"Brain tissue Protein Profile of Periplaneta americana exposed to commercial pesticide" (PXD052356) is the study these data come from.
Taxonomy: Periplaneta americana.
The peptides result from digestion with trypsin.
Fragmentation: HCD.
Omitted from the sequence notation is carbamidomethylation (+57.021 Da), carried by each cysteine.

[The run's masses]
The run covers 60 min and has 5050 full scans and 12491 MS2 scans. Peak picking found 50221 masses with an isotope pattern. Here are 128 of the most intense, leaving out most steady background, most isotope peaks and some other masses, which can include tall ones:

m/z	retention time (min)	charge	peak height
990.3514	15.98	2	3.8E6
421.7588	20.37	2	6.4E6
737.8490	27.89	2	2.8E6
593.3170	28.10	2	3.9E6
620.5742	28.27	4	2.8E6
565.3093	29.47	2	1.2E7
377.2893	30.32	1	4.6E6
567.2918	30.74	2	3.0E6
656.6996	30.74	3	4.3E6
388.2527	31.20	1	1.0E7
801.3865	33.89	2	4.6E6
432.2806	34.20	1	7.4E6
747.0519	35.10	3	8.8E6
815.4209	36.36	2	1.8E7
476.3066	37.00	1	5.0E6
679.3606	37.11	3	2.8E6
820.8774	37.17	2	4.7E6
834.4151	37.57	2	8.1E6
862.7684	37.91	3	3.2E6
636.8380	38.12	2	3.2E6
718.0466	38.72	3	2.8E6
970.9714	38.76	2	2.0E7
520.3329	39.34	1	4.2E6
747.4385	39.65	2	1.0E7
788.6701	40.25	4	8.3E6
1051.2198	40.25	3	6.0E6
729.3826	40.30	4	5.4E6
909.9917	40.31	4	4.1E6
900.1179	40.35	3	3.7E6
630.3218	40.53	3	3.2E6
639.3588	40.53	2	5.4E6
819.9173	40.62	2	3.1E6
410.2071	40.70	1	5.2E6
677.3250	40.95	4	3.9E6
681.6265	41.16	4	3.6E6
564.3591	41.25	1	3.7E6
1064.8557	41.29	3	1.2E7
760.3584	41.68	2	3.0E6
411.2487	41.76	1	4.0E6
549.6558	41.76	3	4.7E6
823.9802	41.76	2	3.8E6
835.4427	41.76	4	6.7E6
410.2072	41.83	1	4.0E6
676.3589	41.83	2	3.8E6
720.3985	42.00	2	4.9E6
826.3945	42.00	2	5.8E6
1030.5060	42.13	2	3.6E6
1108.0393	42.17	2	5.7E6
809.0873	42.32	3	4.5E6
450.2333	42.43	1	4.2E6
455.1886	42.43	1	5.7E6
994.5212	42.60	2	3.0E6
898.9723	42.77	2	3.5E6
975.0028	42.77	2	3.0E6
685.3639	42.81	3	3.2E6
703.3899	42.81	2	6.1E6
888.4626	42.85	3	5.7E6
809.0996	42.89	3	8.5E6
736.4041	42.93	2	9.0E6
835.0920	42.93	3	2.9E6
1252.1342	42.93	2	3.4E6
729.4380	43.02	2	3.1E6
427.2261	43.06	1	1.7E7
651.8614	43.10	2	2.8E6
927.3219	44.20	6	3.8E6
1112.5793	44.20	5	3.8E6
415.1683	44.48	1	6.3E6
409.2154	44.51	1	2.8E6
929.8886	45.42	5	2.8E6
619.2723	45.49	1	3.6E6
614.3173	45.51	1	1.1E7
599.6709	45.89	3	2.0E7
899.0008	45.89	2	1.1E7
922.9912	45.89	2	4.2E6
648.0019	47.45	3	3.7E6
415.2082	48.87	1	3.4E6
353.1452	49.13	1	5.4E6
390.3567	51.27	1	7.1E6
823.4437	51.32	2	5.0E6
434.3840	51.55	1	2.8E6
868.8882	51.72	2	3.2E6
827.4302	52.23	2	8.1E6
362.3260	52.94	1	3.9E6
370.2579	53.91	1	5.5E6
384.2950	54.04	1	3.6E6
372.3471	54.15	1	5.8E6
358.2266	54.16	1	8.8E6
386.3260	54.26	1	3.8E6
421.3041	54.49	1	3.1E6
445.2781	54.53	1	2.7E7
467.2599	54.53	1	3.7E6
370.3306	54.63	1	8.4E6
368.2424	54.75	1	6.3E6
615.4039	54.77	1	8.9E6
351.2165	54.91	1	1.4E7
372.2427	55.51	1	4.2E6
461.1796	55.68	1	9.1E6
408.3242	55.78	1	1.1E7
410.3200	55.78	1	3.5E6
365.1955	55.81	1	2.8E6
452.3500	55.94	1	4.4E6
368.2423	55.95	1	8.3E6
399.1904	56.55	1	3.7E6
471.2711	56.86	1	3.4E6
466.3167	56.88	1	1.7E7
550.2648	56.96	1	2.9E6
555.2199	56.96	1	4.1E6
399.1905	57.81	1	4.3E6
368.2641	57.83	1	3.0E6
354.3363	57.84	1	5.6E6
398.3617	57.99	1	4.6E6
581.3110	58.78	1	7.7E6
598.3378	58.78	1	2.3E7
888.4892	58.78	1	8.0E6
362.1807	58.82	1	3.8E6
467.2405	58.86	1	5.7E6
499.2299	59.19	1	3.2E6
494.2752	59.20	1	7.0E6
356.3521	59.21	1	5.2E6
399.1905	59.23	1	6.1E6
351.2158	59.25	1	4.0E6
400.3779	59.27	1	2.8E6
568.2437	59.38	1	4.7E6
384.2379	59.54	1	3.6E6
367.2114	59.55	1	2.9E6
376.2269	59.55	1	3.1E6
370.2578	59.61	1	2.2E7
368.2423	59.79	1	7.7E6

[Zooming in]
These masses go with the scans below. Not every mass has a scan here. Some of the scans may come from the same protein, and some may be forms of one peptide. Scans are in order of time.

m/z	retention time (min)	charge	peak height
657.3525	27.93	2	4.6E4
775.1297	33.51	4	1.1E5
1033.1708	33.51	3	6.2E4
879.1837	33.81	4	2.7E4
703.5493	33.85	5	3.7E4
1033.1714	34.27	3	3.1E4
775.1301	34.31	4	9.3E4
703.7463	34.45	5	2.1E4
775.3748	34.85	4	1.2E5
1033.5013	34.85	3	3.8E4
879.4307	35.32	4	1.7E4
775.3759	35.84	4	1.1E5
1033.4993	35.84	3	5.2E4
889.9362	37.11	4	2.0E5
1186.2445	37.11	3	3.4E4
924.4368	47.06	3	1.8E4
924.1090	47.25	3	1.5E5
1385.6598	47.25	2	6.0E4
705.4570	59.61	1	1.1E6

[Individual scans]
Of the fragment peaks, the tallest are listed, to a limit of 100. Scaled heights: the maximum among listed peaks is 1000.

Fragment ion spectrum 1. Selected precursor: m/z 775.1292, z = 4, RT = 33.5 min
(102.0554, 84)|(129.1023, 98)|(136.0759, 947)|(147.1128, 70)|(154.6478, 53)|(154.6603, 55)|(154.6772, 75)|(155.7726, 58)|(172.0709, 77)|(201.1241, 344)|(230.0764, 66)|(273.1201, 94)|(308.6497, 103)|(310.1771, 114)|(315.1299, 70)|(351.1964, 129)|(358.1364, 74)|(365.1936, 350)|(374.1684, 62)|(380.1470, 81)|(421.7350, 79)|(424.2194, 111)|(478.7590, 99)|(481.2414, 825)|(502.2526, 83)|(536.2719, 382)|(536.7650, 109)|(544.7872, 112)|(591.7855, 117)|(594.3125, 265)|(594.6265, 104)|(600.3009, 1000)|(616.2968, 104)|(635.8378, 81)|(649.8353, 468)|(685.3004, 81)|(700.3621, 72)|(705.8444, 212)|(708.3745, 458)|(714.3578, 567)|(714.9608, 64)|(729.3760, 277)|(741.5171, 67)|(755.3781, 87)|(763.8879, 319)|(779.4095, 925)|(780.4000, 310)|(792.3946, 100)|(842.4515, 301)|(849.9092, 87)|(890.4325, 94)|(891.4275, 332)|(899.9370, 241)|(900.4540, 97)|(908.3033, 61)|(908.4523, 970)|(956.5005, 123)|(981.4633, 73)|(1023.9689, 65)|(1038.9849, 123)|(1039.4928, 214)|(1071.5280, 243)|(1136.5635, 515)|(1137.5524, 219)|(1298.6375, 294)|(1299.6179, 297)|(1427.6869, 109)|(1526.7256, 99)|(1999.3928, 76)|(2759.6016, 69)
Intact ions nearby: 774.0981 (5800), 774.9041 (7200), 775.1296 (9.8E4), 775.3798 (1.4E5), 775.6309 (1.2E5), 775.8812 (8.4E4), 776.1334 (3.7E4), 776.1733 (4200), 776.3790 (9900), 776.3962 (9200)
Best candidate: VHQHNILNDQVEVGNTYDIEANIGNYK, probability 99%
From: Major allergen Cr-PI (D3JUE9)
Peaks accounted for:
600.3009,b10^2+
908.4523,y8
136.0759,Y immonium
779.4095,y7
481.2414,y4
714.3578,b12^2+
1136.5635,y10
649.8353,b11^2+
708.3745,y6
536.2719,b9^2+
365.1936,b3
891.4275,y8-NH3
763.8879,b13^2+
842.4515,b7
1299.6179,y11
1298.6375,b11
729.3760,b6
1071.5280,b9
899.9370,b16^2+
1039.4928,b18^2+ isotope
705.8444,b12-NH3^2+
956.5005,b8
1038.9849,b18^2+
591.7855,b10-NH3^2+
310.1771,y2
424.2194,y3
1427.6869,b12
616.2968,b5
308.6497,b5^2+
792.3946,b14^2+
478.7590,b8^2+
129.1023,y1-H2O
273.1201,internal GNT
890.4325,y8-H2O
755.3781,b13-NH3^2+
102.0554,E immonium
502.2526,b4
380.1470,internal TYD
421.7350,b7^2+
172.0709,internal GN
358.1364,internal NDQ
981.4633,b17^2+
147.1128,y1
315.1299,internal EAN
230.0764,internal ND

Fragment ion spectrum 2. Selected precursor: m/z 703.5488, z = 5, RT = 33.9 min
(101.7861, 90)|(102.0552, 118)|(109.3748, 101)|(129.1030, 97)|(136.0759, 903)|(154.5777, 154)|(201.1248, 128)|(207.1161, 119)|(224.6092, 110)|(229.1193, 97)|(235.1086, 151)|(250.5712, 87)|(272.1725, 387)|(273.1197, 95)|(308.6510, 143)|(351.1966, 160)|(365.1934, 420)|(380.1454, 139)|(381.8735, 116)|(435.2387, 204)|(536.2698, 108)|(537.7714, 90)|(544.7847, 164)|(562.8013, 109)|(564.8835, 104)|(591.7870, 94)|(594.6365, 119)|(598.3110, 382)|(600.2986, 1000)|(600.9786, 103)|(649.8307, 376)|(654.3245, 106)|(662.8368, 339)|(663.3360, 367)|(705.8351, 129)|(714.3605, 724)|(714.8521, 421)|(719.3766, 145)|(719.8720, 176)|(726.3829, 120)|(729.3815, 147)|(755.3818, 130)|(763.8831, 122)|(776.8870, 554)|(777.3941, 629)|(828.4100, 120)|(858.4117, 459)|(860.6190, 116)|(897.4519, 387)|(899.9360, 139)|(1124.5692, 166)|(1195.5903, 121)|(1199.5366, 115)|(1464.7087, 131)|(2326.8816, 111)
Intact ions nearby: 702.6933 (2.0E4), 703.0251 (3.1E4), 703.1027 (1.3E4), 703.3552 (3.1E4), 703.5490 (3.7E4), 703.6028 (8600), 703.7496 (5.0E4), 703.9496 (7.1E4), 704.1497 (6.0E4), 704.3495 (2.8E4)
Against scan 1, the neutral mass is about 416.22 Da heavier. Shared peaks include scan 1's b5^2+, b6, b9^2+, b10^2+, b11^2+, b12^2+, b13^2+ and b16^2+. Shifted by that mass: that scan's y2 to 726.3829 (y5 here), y4 to 897.4519 (y7 here), y6 to 1124.5692 (y9 here).
Best candidate: VHQHNILNDQVEVGNTYDIEANIGNYKYPR, probability 99%
From: Major allergen Cr-PI (D3JUE9)
Peaks accounted for:
600.2986,b10^2+
136.0759,Y immonium
714.3605,b12^2+
777.3941,y13^2+ isotope
776.8870,y13^2+
858.4117,y14^2+
365.1934,b3
272.1725,y2
897.4519,y7
598.3110,y10^2+
649.8307,b11^2+
663.3360,y11^2+ isotope
662.8368,y11^2+
435.2387,y3
719.8720,y12^2+ isotope
1124.5692,y9
729.3815,b6
719.3766,y12^2+
308.6510,b5^2+
380.1454,internal TYD
899.9360,b16^2+
755.3818,b13-NH3^2+
705.8351,b12-NH3^2+
201.1248,internal VE-CO
763.8831,b13^2+
1195.5903,b21^2+
726.3829,y5
102.0552,E immonium
562.8013,y9^2+
536.2698,b9^2+
654.3245,y11-NH3^2+
229.1193,internal VE
273.1197,internal GNT
591.7870,b10-NH3^2+

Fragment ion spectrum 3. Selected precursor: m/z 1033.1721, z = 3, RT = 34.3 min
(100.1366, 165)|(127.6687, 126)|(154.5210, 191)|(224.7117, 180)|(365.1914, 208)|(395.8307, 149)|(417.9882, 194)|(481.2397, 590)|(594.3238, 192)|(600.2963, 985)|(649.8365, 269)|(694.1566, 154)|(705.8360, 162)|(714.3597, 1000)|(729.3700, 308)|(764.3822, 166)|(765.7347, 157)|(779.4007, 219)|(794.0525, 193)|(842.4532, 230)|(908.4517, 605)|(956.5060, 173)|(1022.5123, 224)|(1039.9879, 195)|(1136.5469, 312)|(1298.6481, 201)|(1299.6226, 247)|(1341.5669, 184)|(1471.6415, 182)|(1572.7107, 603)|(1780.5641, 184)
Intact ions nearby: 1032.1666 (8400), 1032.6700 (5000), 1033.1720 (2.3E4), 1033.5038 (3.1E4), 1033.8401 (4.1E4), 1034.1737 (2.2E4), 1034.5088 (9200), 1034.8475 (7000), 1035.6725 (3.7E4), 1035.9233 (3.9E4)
Same neutral mass as scan 1, at another charge. Shared peaks include scan 1's b11, b11^2+, b12^2+, y4, y7, y8, y10 and y11.
Best candidate: VHQHNILNDQVEVGNTYDIEANIGNYK, probability 99%
From: Major allergen Cr-PI (D3JUE9)
Peaks accounted for:
714.3597,b12^2+
600.2963,b10^2+
908.4517,y8
481.2397,y4
1136.5469,y10
729.3700,b6
649.8365,b11^2+
1299.6226,y11
842.4532,b7
779.4007,y7
365.1914,b3
1298.6481,b11
594.3238,y5
956.5060,b8
705.8360,b12-NH3^2+

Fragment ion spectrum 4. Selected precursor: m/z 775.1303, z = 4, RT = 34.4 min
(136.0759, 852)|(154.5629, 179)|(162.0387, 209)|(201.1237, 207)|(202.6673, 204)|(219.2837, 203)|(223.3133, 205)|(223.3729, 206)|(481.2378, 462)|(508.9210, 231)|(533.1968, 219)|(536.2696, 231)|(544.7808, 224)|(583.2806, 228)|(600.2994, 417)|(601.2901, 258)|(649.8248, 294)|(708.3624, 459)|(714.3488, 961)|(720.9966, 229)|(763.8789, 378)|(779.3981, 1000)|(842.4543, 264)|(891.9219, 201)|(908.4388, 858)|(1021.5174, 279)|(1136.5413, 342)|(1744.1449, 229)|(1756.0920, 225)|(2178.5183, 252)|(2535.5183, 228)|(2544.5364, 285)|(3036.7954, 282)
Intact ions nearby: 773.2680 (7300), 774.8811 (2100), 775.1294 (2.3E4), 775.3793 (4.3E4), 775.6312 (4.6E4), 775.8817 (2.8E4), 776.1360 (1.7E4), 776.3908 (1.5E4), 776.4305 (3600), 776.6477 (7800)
The same neutral mass as scan 3, at another charge and at about the same time. The peaks in common include that scan's b7, b10^2+, b11^2+, b12^2+, y4, y7, y8 and y10.
Best candidate: VHQHNILNDQVEVGNTYDIEANIGNYK, probability 90%
From: Major allergen Cr-PI (D3JUE9)
Peaks accounted for:
779.3981,y7
714.3488,b12^2+
908.4388,y8
136.0759,Y immonium
481.2378,y4
708.3624,y6
600.2994,b10^2+
763.8789,b13^2+
1136.5413,y10
649.8248,b11^2+
1021.5174,y9
842.4543,b7
536.2696,b9^2+
891.9219,y16-NH3^2+

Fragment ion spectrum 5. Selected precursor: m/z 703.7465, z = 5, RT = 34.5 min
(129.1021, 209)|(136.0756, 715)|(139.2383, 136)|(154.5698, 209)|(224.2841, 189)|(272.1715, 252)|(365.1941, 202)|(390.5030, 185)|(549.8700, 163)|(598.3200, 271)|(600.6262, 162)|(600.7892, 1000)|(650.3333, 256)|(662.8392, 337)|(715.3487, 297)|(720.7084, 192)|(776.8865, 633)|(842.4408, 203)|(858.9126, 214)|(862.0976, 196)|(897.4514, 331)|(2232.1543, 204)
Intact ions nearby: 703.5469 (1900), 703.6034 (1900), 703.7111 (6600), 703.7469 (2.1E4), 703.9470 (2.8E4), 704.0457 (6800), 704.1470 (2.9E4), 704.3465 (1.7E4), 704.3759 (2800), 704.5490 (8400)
Best candidate: VHQHN[+0.9840]ILNDQVEVGNTYDIEANIGNYKYPR, probability 40% / VHQHNILN[+0.9840]DQVEVGNTYDIEANIGNYKYPR, probability 40% / VHQHNILNDQ[+0.9840]VEVGNTYDIEANIGNYKYPR, probability 5%
From: Major allergen Cr-PI (D3JUE9)
Peaks accounted for (top candidate):
600.7892,b10^2+
136.0756,Y immonium
776.8865,y13^2+
662.8392,y11^2+
897.4514,y7
598.3200,y10^2+
650.3333,b11^2+
272.1715,y2
365.1941,b3
600.6262,b16^3+

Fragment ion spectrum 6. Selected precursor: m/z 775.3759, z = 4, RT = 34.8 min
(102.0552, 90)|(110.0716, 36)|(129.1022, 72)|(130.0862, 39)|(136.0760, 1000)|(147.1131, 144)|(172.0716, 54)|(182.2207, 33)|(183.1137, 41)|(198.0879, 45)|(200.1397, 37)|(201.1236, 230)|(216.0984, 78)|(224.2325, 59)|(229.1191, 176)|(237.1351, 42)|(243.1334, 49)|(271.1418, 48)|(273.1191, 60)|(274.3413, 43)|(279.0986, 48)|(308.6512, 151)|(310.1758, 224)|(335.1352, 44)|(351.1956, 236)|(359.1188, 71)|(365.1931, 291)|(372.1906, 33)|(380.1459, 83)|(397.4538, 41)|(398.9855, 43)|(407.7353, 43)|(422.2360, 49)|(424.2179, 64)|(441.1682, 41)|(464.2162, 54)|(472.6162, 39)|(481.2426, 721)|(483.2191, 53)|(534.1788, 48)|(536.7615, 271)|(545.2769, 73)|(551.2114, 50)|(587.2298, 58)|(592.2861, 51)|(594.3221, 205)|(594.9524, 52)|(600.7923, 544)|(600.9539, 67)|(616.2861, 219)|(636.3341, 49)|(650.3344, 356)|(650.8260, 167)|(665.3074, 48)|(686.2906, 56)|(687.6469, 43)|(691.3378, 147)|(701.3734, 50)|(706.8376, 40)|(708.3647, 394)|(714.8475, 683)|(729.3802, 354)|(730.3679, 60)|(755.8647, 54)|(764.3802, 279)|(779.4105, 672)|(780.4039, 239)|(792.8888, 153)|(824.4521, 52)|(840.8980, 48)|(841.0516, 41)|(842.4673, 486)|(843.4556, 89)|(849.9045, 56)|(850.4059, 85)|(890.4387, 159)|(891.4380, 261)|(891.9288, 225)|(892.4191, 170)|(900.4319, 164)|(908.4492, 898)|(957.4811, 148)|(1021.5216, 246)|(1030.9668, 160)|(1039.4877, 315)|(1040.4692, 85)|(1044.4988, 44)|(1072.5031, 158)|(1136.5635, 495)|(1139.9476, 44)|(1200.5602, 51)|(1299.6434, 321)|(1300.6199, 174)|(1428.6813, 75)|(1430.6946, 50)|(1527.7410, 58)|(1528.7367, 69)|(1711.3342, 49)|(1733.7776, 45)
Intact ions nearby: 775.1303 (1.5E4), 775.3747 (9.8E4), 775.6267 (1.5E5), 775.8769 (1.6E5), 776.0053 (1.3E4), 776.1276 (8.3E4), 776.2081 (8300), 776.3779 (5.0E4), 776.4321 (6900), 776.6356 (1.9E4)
Against scan 3, this peptide measures about 0.98 Da heavier. The peaks in common include that scan's b3, b6, b7, y4, y5, y7, y8 and y10. Shifted by that mass, divided by the ion's charge: that scan's b8 to 957.4811, b10^2+ to 600.7923, b11 to 1299.6434, b11^2+ to 650.3344, b12^2+ to 714.8475.
Best candidate: VHQHNILN[+0.9840]DQVEVGNTYDIEANIGNYK, probability 98%
From: Major allergen Cr-PI (D3JUE9)
Peaks accounted for:
136.0760,Y immonium
908.4492,y8
481.2426,y4
714.8475,b12^2+
779.4105,y7
600.7923,b10^2+
1136.5635,y10
842.4673,b7
708.3647,y6
650.3344,b11^2+
729.3802,b6
1299.6434,b11
1039.4877,b18^2+
365.1931,b3
764.3802,b13^2+
536.7615,b9^2+
891.4380,y8-NH3
1021.5216,y9
201.1236,internal LN[+0.9840]-CO
891.9288,b16-NH3^2+
310.1758,y2
616.2861,b5
594.3221,y5
229.1191,internal LN[+0.9840]
1300.6199,b23-H2O^2+
892.4191,b24^3+
900.4319,b16^2+
1030.9668,b18-NH3^2+
890.4387,y8-H2O
1072.5031,b9
792.8888,b14^2+
308.6512,b5^2+
957.4811,b8
691.3378,y6-NH3
147.1131,y1
102.0552,E immonium
850.4059,b15^2+ isotope
380.1459,internal TYD
216.0984,internal NT
1428.6813,b12
129.1022,y1-H2O
359.1188,internal N[+0.9840]DQ
1528.7367,b13 isotope
424.2179,y3
273.1191,internal GNT
1527.7410,b13
849.9045,b15^2+
464.2162,y4-NH3
172.0716,internal GN
755.8647,b13-NH3^2+
824.4521,b7-H2O
592.2861,b10-NH3^2+
1200.5602,b10
243.1334,internal IE
840.8980,b15-H2O^2+
271.1418,internal VGN
279.0986,internal YD
198.0879,internal NT-H2O
335.1352,internal GNY
237.1351,b2
130.0862,y1-NH3
110.0716,H immonium
372.1906,internal VGNT

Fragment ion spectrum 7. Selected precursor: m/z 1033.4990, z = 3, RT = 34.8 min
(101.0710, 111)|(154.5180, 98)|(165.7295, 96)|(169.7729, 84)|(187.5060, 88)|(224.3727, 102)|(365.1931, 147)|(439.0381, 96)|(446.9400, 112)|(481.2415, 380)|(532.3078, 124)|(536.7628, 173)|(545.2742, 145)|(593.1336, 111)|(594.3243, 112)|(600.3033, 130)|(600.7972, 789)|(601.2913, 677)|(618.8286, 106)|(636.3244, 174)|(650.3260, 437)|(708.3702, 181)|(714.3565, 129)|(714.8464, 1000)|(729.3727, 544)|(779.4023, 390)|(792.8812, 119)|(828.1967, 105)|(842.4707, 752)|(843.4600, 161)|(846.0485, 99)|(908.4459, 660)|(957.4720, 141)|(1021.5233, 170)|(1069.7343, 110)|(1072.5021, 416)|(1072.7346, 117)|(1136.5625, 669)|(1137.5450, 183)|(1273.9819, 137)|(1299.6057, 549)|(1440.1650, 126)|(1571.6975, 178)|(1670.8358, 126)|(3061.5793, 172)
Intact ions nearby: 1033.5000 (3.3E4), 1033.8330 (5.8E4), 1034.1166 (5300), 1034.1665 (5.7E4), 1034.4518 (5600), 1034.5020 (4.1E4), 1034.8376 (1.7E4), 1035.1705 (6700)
Same neutral mass as scan 6, at another charge and at about the same time. Shared peaks include that scan's b14^2+, y4, y5, y6, y7, y8, y9 and y10.
Best candidate: VHQHNILN[+0.9840]DQVEVGNTYDIEANIGNYK, probability 85% / VHQHN[+0.9840]ILNDQVEVGNTYDIEANIGNYK, probability 5%
From: Major allergen Cr-PI (D3JUE9)
Peaks accounted for (top candidate):
714.8464,b12^2+
600.7972,b10^2+
842.4707,b7
1136.5625,y10
908.4459,y8
1299.6057,y11
729.3727,b6
650.3260,b11^2+
1072.5021,b9
779.4023,y7
481.2415,y4
708.3702,y6
536.7628,b9^2+
1021.5233,y9
365.1931,b3
957.4720,b8
792.8812,b14^2+
594.3243,y5
101.0710,Q immonium

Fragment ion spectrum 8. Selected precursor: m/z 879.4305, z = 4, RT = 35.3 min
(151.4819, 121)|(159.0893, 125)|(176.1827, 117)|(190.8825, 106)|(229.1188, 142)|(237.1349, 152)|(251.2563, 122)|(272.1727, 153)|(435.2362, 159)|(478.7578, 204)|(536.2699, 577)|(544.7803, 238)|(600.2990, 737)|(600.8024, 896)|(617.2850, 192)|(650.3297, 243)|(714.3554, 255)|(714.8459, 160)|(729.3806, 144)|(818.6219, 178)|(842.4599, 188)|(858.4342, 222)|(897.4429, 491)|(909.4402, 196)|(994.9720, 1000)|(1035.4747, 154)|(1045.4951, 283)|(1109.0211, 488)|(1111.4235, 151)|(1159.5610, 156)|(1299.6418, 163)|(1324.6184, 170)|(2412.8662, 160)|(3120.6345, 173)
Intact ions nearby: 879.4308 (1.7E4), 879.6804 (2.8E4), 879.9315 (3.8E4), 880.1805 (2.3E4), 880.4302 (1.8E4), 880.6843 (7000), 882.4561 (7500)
Best candidate: VHQHNILNDQVEVGNTYDIEAN[+0.9840]IGNYKYPR, probability 40% / VHQHNILNDQVEVGNTYDIEANIGN[+0.9840]YKYPR, probability 30% / VHQHNILNDQVEVGN[+0.9840]TYDIEANIGNYKYPR, probability 15%
From: Major allergen Cr-PI (D3JUE9)
Peaks accounted for (top candidate):
994.9720,y17^2+
600.8024,b10^2+ isotope
600.2990,b10^2+
536.2699,b9^2+
1109.0211,y19^2+
714.3554,b12^2+
478.7578,b8^2+
909.4402,y15^2+
842.4599,b7
435.2362,y3
272.1727,y2
237.1349,b2
729.3806,b6
229.1188,internal VE

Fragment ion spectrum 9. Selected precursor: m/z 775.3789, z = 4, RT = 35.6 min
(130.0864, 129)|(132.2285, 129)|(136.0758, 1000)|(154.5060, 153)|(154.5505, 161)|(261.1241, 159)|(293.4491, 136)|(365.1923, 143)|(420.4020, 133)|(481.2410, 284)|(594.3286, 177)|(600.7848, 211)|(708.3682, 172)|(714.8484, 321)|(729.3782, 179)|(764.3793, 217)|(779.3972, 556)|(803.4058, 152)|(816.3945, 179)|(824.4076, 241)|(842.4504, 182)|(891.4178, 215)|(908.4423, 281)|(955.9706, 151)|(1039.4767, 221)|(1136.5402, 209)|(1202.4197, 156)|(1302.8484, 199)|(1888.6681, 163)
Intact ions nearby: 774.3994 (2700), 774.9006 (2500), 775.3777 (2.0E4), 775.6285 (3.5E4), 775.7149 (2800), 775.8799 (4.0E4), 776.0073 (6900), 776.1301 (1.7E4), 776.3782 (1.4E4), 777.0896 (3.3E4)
Same neutral mass as scan 7, in a different charge state. The peaks in common include scan 7's b10^2+, b12^2+, y4, y5, y6, y7, y8 and y10.
Best candidate: VHQHNILN[+0.9840]DQVEVGNTYDIEANIGNYK, probability 80% / VHQHNILNDQ[+0.9840]VEVGNTYDIEANIGNYK, probability 10%
From: Major allergen Cr-PI (D3JUE9)
Peaks accounted for (top candidate):
136.0758,Y immonium
779.3972,y7
714.8484,b12^2+
481.2410,y4
908.4423,y8
1039.4767,b18^2+
764.3793,b13^2+
891.4178,y8-NH3
600.7848,b10^2+
1136.5402,y10
842.4504,b7
729.3782,b6
594.3286,y5
708.3682,y6
365.1923,b3
130.0864,y1-NH3

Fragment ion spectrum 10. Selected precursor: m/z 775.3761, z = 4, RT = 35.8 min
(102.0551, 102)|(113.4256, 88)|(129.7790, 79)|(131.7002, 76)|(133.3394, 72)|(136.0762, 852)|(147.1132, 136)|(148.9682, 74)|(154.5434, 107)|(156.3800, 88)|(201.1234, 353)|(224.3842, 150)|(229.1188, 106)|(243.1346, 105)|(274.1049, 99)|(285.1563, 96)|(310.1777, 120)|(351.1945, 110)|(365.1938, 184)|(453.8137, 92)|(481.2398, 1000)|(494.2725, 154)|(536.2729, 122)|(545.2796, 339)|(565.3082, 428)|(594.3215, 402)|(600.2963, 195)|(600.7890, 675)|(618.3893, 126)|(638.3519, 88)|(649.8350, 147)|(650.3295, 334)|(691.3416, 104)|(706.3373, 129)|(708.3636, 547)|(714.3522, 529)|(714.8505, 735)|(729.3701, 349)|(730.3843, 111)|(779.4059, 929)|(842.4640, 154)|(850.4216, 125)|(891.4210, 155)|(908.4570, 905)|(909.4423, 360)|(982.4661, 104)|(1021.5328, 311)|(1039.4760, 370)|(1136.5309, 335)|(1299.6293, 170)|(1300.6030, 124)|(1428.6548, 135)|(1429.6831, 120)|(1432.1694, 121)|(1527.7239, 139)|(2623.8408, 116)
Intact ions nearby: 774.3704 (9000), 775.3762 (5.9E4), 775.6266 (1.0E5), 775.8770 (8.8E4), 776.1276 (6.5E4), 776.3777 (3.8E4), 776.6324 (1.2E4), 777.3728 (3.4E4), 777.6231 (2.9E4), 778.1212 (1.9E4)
The same neutral mass as scan 7, at another charge. A modification may sit on another residue here, which would move the fragments between the two sites. The peaks in common include that scan's b7, y4, y5, y6, y7, y8, y9 and y11.
Best candidate: VHQHNILNDQVEVGN[+0.9840]TYDIEANIGNYK, probability 80% / VHQHNILNDQ[+0.9840]VEVGNTYDIEANIGNYK, probability 10% / VHQHNILN[+0.9840]DQVEVGNTYDIEANIGNYK, probability 5%
From: Major allergen Cr-PI (D3JUE9)
Peaks accounted for (top candidate):
481.2398,y4
779.4059,y7
908.4570,y8
136.0762,Y immonium
714.8505,b12^2+ isotope
708.3636,y6
714.3522,b12^2+
594.3215,y5
1039.4760,b18^2+
201.1234,internal VE-CO
729.3701,b6
1021.5328,y9
600.2963,b10^2+
365.1938,b3
1299.6293,y11
891.4210,y8-NH3
842.4640,b7
649.8350,b11^2+
147.1132,y1
1300.6030,b23-H2O^2+
536.2729,b9^2+
310.1777,y2
229.1188,internal VE
243.1346,internal IE
691.3416,y6-NH3
102.0551,E immonium
274.1049,internal GN[+0.9840]T
285.1563,internal NIG

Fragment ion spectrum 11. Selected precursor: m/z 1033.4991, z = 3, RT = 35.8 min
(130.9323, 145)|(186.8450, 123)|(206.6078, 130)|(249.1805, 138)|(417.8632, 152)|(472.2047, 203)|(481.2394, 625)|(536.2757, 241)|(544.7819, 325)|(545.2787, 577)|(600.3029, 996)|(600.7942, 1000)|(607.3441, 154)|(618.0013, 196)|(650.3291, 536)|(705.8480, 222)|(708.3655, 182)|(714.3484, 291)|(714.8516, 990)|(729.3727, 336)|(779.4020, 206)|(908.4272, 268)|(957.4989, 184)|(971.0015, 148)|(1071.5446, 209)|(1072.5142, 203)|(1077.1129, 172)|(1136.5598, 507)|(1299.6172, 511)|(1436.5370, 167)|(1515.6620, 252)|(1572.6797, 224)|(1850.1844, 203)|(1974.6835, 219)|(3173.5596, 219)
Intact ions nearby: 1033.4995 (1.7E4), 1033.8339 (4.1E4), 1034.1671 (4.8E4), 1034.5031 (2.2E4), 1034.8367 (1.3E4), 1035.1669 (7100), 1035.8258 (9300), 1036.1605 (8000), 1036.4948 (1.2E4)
The same precursor as scan 7. Recurring here: scan 7's b10^2+, b11^2+, b12^2+, y4, y6, y7, y10 and y11.
Best candidate: VHQHNILN[+0.9840]DQVEVGNTYDIEANIGNYK, probability 80% / VHQHN[+0.9840]ILNDQVEVGNTYDIEANIGNYK, probability 5%
From: Major allergen Cr-PI (D3JUE9)
Peaks accounted for (top candidate):
600.7942,b10^2+
714.8516,b12^2+
481.2394,y4
650.3291,b11^2+
1299.6172,y11
1136.5598,y10
729.3727,b6
705.8480,b12-H2O^2+
779.4020,y7
1072.5142,b9
472.2047,internal LN[+0.9840]DQ
957.4989,b8
708.3655,y6

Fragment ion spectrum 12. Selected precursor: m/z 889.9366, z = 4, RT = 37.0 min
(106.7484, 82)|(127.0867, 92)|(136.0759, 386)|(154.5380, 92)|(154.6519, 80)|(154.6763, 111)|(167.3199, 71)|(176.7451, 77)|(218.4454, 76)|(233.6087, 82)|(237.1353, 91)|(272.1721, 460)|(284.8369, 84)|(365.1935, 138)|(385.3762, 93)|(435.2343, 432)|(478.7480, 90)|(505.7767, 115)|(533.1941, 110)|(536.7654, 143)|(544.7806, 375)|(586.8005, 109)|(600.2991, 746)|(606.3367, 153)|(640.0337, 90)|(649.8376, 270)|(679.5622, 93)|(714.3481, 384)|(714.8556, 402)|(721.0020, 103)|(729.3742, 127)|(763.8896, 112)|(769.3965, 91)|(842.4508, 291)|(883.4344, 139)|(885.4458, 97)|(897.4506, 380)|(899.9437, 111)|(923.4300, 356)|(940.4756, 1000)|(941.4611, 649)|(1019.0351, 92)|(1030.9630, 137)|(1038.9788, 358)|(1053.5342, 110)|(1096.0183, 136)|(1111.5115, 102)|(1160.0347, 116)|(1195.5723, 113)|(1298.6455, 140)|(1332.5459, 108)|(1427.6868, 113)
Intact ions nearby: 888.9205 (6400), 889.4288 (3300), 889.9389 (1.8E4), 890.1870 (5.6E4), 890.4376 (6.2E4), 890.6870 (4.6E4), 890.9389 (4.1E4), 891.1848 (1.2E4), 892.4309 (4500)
Against scan 2, the neutral mass is about 43.01 Da heavier. Shared peaks include scan 2's b10^2+, b11^2+, b12^2+, b13^2+, b16^2+, b21^2+, y2 and y3. Moved by the same mass: that scan's y5 to 769.3965, y7 to 940.4756.
Best candidate: VHQHNILNDQVEVGNTYDIEANIGNYK[+43.0058]YPR, probability 90%
From: Major allergen Cr-PI (D3JUE9)
Peaks accounted for:
940.4756,y7
600.2991,b10^2+
272.1721,y2
435.2343,y3
714.8556,b12^2+ isotope
136.0759,Y immonium
714.3481,b12^2+
1038.9788,b18^2+
923.4300,y7-NH3
842.4508,b7
649.8376,b11^2+
606.3367,y4
1298.6455,b11
883.4344,y6
365.1935,b3
729.3742,b6
1160.0347,b20^2+
1427.6868,b12
1195.5723,b21^2+
763.8896,b13^2+
899.9437,b16^2+
1053.5342,y8
885.4458,precursor-H2O^4+
769.3965,y5
237.1353,b2
478.7480,b8^2+

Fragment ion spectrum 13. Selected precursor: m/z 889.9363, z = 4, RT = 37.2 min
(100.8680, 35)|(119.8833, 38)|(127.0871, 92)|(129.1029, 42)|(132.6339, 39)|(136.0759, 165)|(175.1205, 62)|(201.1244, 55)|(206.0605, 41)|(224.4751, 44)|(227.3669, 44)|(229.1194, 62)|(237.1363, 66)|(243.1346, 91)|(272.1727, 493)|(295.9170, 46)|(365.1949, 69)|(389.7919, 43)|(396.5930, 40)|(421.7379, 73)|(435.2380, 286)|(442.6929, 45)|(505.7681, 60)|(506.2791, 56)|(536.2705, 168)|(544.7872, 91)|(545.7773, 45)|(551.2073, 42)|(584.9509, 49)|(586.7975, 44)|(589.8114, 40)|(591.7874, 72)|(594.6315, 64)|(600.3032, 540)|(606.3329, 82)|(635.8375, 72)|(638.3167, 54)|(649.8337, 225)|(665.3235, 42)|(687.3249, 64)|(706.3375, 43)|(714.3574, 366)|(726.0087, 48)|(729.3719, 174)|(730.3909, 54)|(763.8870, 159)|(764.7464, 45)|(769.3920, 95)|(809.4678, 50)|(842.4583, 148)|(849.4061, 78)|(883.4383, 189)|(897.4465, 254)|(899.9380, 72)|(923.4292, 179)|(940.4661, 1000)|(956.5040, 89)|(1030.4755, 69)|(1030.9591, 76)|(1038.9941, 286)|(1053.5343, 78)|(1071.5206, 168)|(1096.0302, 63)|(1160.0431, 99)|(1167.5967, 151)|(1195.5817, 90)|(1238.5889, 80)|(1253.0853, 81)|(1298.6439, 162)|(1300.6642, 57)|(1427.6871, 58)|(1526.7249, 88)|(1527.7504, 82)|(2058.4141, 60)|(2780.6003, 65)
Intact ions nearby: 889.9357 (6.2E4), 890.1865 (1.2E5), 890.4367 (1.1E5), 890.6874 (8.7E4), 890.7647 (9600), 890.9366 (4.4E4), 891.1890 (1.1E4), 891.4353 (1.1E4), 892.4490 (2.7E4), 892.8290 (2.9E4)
The same precursor as scan 12 and at about the same time. Shared peaks include scan 12's b21^2+, y2, y3, y4, y5, y6, y7 and y8.
Best candidate: VHQHNILNDQVEVGNTYDIEANIGNYK[+43.0058]YPR, probability 90%
From: Major allergen Cr-PI (D3JUE9)
Peaks accounted for:
940.4661,y7
600.3032,b10^2+
272.1727,y2
714.3574,b12^2+
435.2380,y3
1038.9941,b18^2+
649.8337,b11^2+
883.4383,y6
923.4292,y7-NH3
729.3719,b6
1071.5206,b9
536.2705,b9^2+
136.0759,Y immonium
1298.6439,b11
763.8870,b13^2+
1167.5967,y9
842.4583,b7
1160.0431,b20^2+
769.3920,y5
243.1346,internal IE
1195.5817,b21^2+
956.5040,b8
606.3329,y4
849.4061,b15^2+
1053.5343,y8
421.7379,b7^2+
591.7874,b10-NH3^2+
899.9380,b16^2+
1030.4755,b18-NH3^2+
365.1949,b3
237.1363,b2
175.1205,y1
229.1194,internal VE
1427.6871,b12
201.1244,internal VE-CO

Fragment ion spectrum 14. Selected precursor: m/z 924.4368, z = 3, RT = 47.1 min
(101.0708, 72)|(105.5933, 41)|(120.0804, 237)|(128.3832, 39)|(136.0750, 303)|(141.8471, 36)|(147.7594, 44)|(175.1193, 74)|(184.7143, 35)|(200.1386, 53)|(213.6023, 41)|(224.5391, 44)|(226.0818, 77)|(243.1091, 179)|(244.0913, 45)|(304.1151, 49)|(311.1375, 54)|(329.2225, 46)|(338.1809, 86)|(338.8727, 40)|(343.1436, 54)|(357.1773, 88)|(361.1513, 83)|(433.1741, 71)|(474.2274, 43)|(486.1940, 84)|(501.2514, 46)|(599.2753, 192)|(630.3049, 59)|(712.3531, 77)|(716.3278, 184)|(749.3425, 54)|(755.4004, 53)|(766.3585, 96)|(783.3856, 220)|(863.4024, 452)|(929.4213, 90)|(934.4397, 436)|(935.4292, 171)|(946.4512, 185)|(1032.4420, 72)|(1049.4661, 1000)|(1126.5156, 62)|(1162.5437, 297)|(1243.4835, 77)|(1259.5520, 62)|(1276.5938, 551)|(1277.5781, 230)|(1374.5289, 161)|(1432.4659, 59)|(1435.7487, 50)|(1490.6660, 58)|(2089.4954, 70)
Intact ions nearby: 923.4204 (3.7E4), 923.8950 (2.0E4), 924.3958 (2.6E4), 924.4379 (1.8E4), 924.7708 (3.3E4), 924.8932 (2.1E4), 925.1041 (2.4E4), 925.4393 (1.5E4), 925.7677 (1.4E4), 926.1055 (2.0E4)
Best candidate: NQDQLLAYFTSDVNLN[+0.9840]AFNTYYR, probability 98%
From: Major allergen Cr-PI (D3JUE9)
Peaks accounted for:
1049.4661,y8
1276.5938,y10
863.4024,y6
934.4397,y7
136.0750,Y immonium
1162.5437,y9
120.0804,F immonium
783.3856,b7
599.2753,b5
946.4512,b8
716.3278,y5
243.1091,b2
766.3585,b7-NH3
929.4213,b8-NH3
357.1773,internal DQL
338.1809,y2
486.1940,b4
712.3531,b6
226.0818,b2-NH3
175.1193,y1
101.0708,Q immonium
1032.4420,y8-NH3
1259.5520,y10-NH3
1490.6660,y12
311.1375,internal YF
755.4004,a7
304.1151,internal TSD
501.2514,y3
244.0913,internal QD

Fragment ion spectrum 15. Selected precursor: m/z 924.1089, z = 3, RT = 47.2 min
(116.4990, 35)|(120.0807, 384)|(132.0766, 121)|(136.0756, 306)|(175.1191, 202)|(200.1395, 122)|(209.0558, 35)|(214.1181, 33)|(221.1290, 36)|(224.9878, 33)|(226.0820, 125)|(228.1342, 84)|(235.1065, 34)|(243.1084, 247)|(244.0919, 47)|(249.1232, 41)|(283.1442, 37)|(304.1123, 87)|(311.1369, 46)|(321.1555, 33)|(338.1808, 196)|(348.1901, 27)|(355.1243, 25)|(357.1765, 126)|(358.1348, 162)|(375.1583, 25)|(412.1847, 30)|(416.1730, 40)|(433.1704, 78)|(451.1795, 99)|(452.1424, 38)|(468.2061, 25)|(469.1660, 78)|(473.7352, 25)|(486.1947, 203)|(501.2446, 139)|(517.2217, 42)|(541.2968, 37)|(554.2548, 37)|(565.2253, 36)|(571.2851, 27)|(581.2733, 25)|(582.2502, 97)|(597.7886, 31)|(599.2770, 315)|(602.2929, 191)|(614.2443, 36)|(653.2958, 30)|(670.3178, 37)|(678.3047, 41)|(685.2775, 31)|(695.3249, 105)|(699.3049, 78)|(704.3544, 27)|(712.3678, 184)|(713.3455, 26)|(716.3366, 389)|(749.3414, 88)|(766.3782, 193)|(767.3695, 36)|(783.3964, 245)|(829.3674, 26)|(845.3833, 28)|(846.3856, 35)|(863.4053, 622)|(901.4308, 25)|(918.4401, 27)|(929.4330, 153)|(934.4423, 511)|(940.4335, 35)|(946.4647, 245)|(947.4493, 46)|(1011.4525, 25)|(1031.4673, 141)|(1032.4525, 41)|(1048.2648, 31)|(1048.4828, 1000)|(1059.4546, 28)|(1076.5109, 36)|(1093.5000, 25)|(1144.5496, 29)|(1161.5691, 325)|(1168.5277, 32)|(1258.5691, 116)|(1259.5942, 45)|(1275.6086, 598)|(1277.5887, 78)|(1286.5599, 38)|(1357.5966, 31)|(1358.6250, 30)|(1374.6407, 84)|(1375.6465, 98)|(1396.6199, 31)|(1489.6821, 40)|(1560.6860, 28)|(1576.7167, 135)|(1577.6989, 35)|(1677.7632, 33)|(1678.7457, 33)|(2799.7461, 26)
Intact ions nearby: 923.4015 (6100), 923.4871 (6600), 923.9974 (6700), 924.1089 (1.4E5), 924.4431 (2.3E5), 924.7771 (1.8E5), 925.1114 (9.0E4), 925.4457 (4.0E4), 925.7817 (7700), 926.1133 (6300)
Compared with scan 14, the neutral mass is about 0.98 Da lighter. The peaks in common include scan 14's b7, b8, y1, y2, y3, y5, y6 and y7. Shifted by that mass: that scan's y8 to 1048.4828, y9 to 1161.5691, y10 to 1275.6086, y12 to 1489.6821.
Best candidate: NQDQLLAYFTSDVNLNAFNTYYR, probability 99%
From: Major allergen Cr-PI (D3JUE9)
Peaks accounted for:
1048.4828,y8
863.4053,y6
1275.6086,y10
934.4423,y7
716.3366,y5
120.0807,F immonium
1161.5691,y9
599.2770,b5
136.0756,Y immonium
243.1084,b2
783.3964,b7
946.4647,b8
486.1947,b4
175.1191,y1
338.1808,y2
766.3782,b7-NH3
602.2929,y4
712.3678,b6
358.1348,b3
929.4330,b8-NH3
1031.4673,y8-NH3
501.2446,y3
1576.7167,y13
357.1765,internal DQL
226.0820,b2-NH3
200.1395,internal NL-CO
1258.5691,y10-NH3
695.3249,b6-NH3
451.1795,internal FTSD
582.2502,b5-NH3
304.1123,internal TSD
228.1342,internal NL
469.1660,b4-NH3
699.3049,y5-NH3
244.0919,internal QD
311.1369,internal YF
249.1232,internal FT
1489.6821,y12
283.1442,internal YF-CO
1076.5109,b9-NH3
221.1290,internal FT-CO
846.3856,y6-NH3
235.1065,internal AY
1677.7632,y14
214.1181,internal VN
321.1555,y2-NH3
1396.6199,b12
412.1847,internal YFT
1144.5496,y9-NH3
845.3833,y6-H2O
918.4401,precursor-NH3^3+
571.2851,a5
348.1901,internal LAY
581.2733,b5-H2O

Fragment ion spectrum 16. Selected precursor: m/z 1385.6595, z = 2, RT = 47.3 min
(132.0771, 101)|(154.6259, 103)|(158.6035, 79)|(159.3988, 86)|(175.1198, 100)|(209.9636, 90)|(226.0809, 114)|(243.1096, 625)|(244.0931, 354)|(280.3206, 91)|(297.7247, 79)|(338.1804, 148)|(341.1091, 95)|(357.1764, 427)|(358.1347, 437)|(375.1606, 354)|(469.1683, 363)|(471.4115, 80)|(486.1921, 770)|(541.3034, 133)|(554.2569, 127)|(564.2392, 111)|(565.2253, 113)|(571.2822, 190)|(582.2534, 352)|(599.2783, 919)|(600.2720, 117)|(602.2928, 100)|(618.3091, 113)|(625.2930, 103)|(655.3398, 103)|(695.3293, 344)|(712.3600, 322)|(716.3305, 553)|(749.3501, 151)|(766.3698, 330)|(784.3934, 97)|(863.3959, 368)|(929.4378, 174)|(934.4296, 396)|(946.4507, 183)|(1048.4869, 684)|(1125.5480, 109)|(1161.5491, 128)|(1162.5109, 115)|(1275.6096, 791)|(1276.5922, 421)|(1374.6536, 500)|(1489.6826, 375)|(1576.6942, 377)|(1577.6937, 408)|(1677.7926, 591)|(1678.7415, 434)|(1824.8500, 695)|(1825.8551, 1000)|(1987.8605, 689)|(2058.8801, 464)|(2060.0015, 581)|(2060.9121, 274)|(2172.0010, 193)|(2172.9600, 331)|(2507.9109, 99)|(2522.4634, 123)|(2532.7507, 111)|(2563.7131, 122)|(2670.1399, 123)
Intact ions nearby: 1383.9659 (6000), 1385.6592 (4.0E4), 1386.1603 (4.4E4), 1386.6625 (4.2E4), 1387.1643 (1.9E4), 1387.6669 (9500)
Same neutral mass as scan 15, in a different charge state and at about the same time. The peaks in common include scan 15's y5, y6, y7, y8, y9, y10, y12 and y14.
Best candidate: NQDQLLAYFTSDVNLNAFNTYYR, probability 99%
From: Major allergen Cr-PI (D3JUE9)
Peaks accounted for:
1825.8551,y15 isotope
599.2783,b5
1275.6096,y10
486.1921,b4
1824.8500,y15
1048.4869,y8
243.1096,b2
1677.7926,y14
716.3305,y5
1374.6536,y11
358.1347,b3
357.1764,internal DQL
934.4296,y7
1489.6826,y12
863.3959,y6
469.1683,b4-NH3
244.0931,internal QD
582.2534,b5-NH3
695.3293,b6-NH3
766.3698,b7-NH3
712.3600,b6
2172.0010,y18
571.2822,a5
946.4507,b8
929.4378,b8-NH3
338.1804,y2
1161.5491,y9
226.0809,b2-NH3
602.2928,y4
175.1198,y1
341.1091,b3-NH3

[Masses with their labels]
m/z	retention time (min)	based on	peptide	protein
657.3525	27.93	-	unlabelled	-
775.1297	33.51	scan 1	VHQHNILNDQVEVGNTYDIEANIGNYK	Major allergen Cr-PI (D3JUE9)
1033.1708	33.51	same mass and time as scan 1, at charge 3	VHQHNILNDQVEVGNTYDIEANIGNYK	Major allergen Cr-PI (D3JUE9)
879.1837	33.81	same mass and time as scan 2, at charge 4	VHQHNILNDQVEVGNTYDIEANIGNYKYPR	Major allergen Cr-PI (D3JUE9)
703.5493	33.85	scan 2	VHQHNILNDQVEVGNTYDIEANIGNYKYPR	Major allergen Cr-PI (D3JUE9)
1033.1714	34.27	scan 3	VHQHNILNDQVEVGNTYDIEANIGNYK	Major allergen Cr-PI (D3JUE9)
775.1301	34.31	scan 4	VHQHNILNDQVEVGNTYDIEANIGNYK	Major allergen Cr-PI (D3JUE9)
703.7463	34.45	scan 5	VHQHN[+0.9840]ILNDQVEVGNTYDIEANIGNYKYPR (site uncertain)	Major allergen Cr-PI (D3JUE9)
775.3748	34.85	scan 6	VHQHNILN[+0.9840]DQVEVGNTYDIEANIGNYK	Major allergen Cr-PI (D3JUE9)
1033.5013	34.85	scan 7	VHQHNILN[+0.9840]DQVEVGNTYDIEANIGNYK (site uncertain)	Major allergen Cr-PI (D3JUE9)
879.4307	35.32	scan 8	VHQHNILNDQVEVGNTYDIEAN[+0.9840]IGNYKYPR (site uncertain)	Major allergen Cr-PI (D3JUE9)
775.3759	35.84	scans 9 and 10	VHQHNILNDQVEVGN[+0.9840]TYDIEANIGNYK (site uncertain)	Major allergen Cr-PI (D3JUE9)
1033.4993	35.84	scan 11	VHQHNILN[+0.9840]DQVEVGNTYDIEANIGNYK (site uncertain)	Major allergen Cr-PI (D3JUE9)
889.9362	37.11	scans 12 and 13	VHQHNILNDQVEVGNTYDIEANIGNYK[+43.0058]YPR	Major allergen Cr-PI (D3JUE9)
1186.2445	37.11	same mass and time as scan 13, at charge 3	VHQHNILNDQVEVGNTYDIEANIGNYK[+43.0058]YPR	Major allergen Cr-PI (D3JUE9)
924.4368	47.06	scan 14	NQDQLLAYFTSDVNLN[+0.9840]AFNTYYR	Major allergen Cr-PI (D3JUE9)
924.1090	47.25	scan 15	NQDQLLAYFTSDVNLNAFNTYYR	Major allergen Cr-PI (D3JUE9)
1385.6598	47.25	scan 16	NQDQLLAYFTSDVNLNAFNTYYR	Major allergen Cr-PI (D3JUE9)
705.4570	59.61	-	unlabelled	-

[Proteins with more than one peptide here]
- Scans 1, 2, 3, 4, 5, 6, 7, 8, 9, 10, 11, 12, 13, 14, 15 and 16: 3 peptides of Major allergen Cr-PI (D3JUE9). These scans cover residues 47-76 and 204-226 of its 688 residues.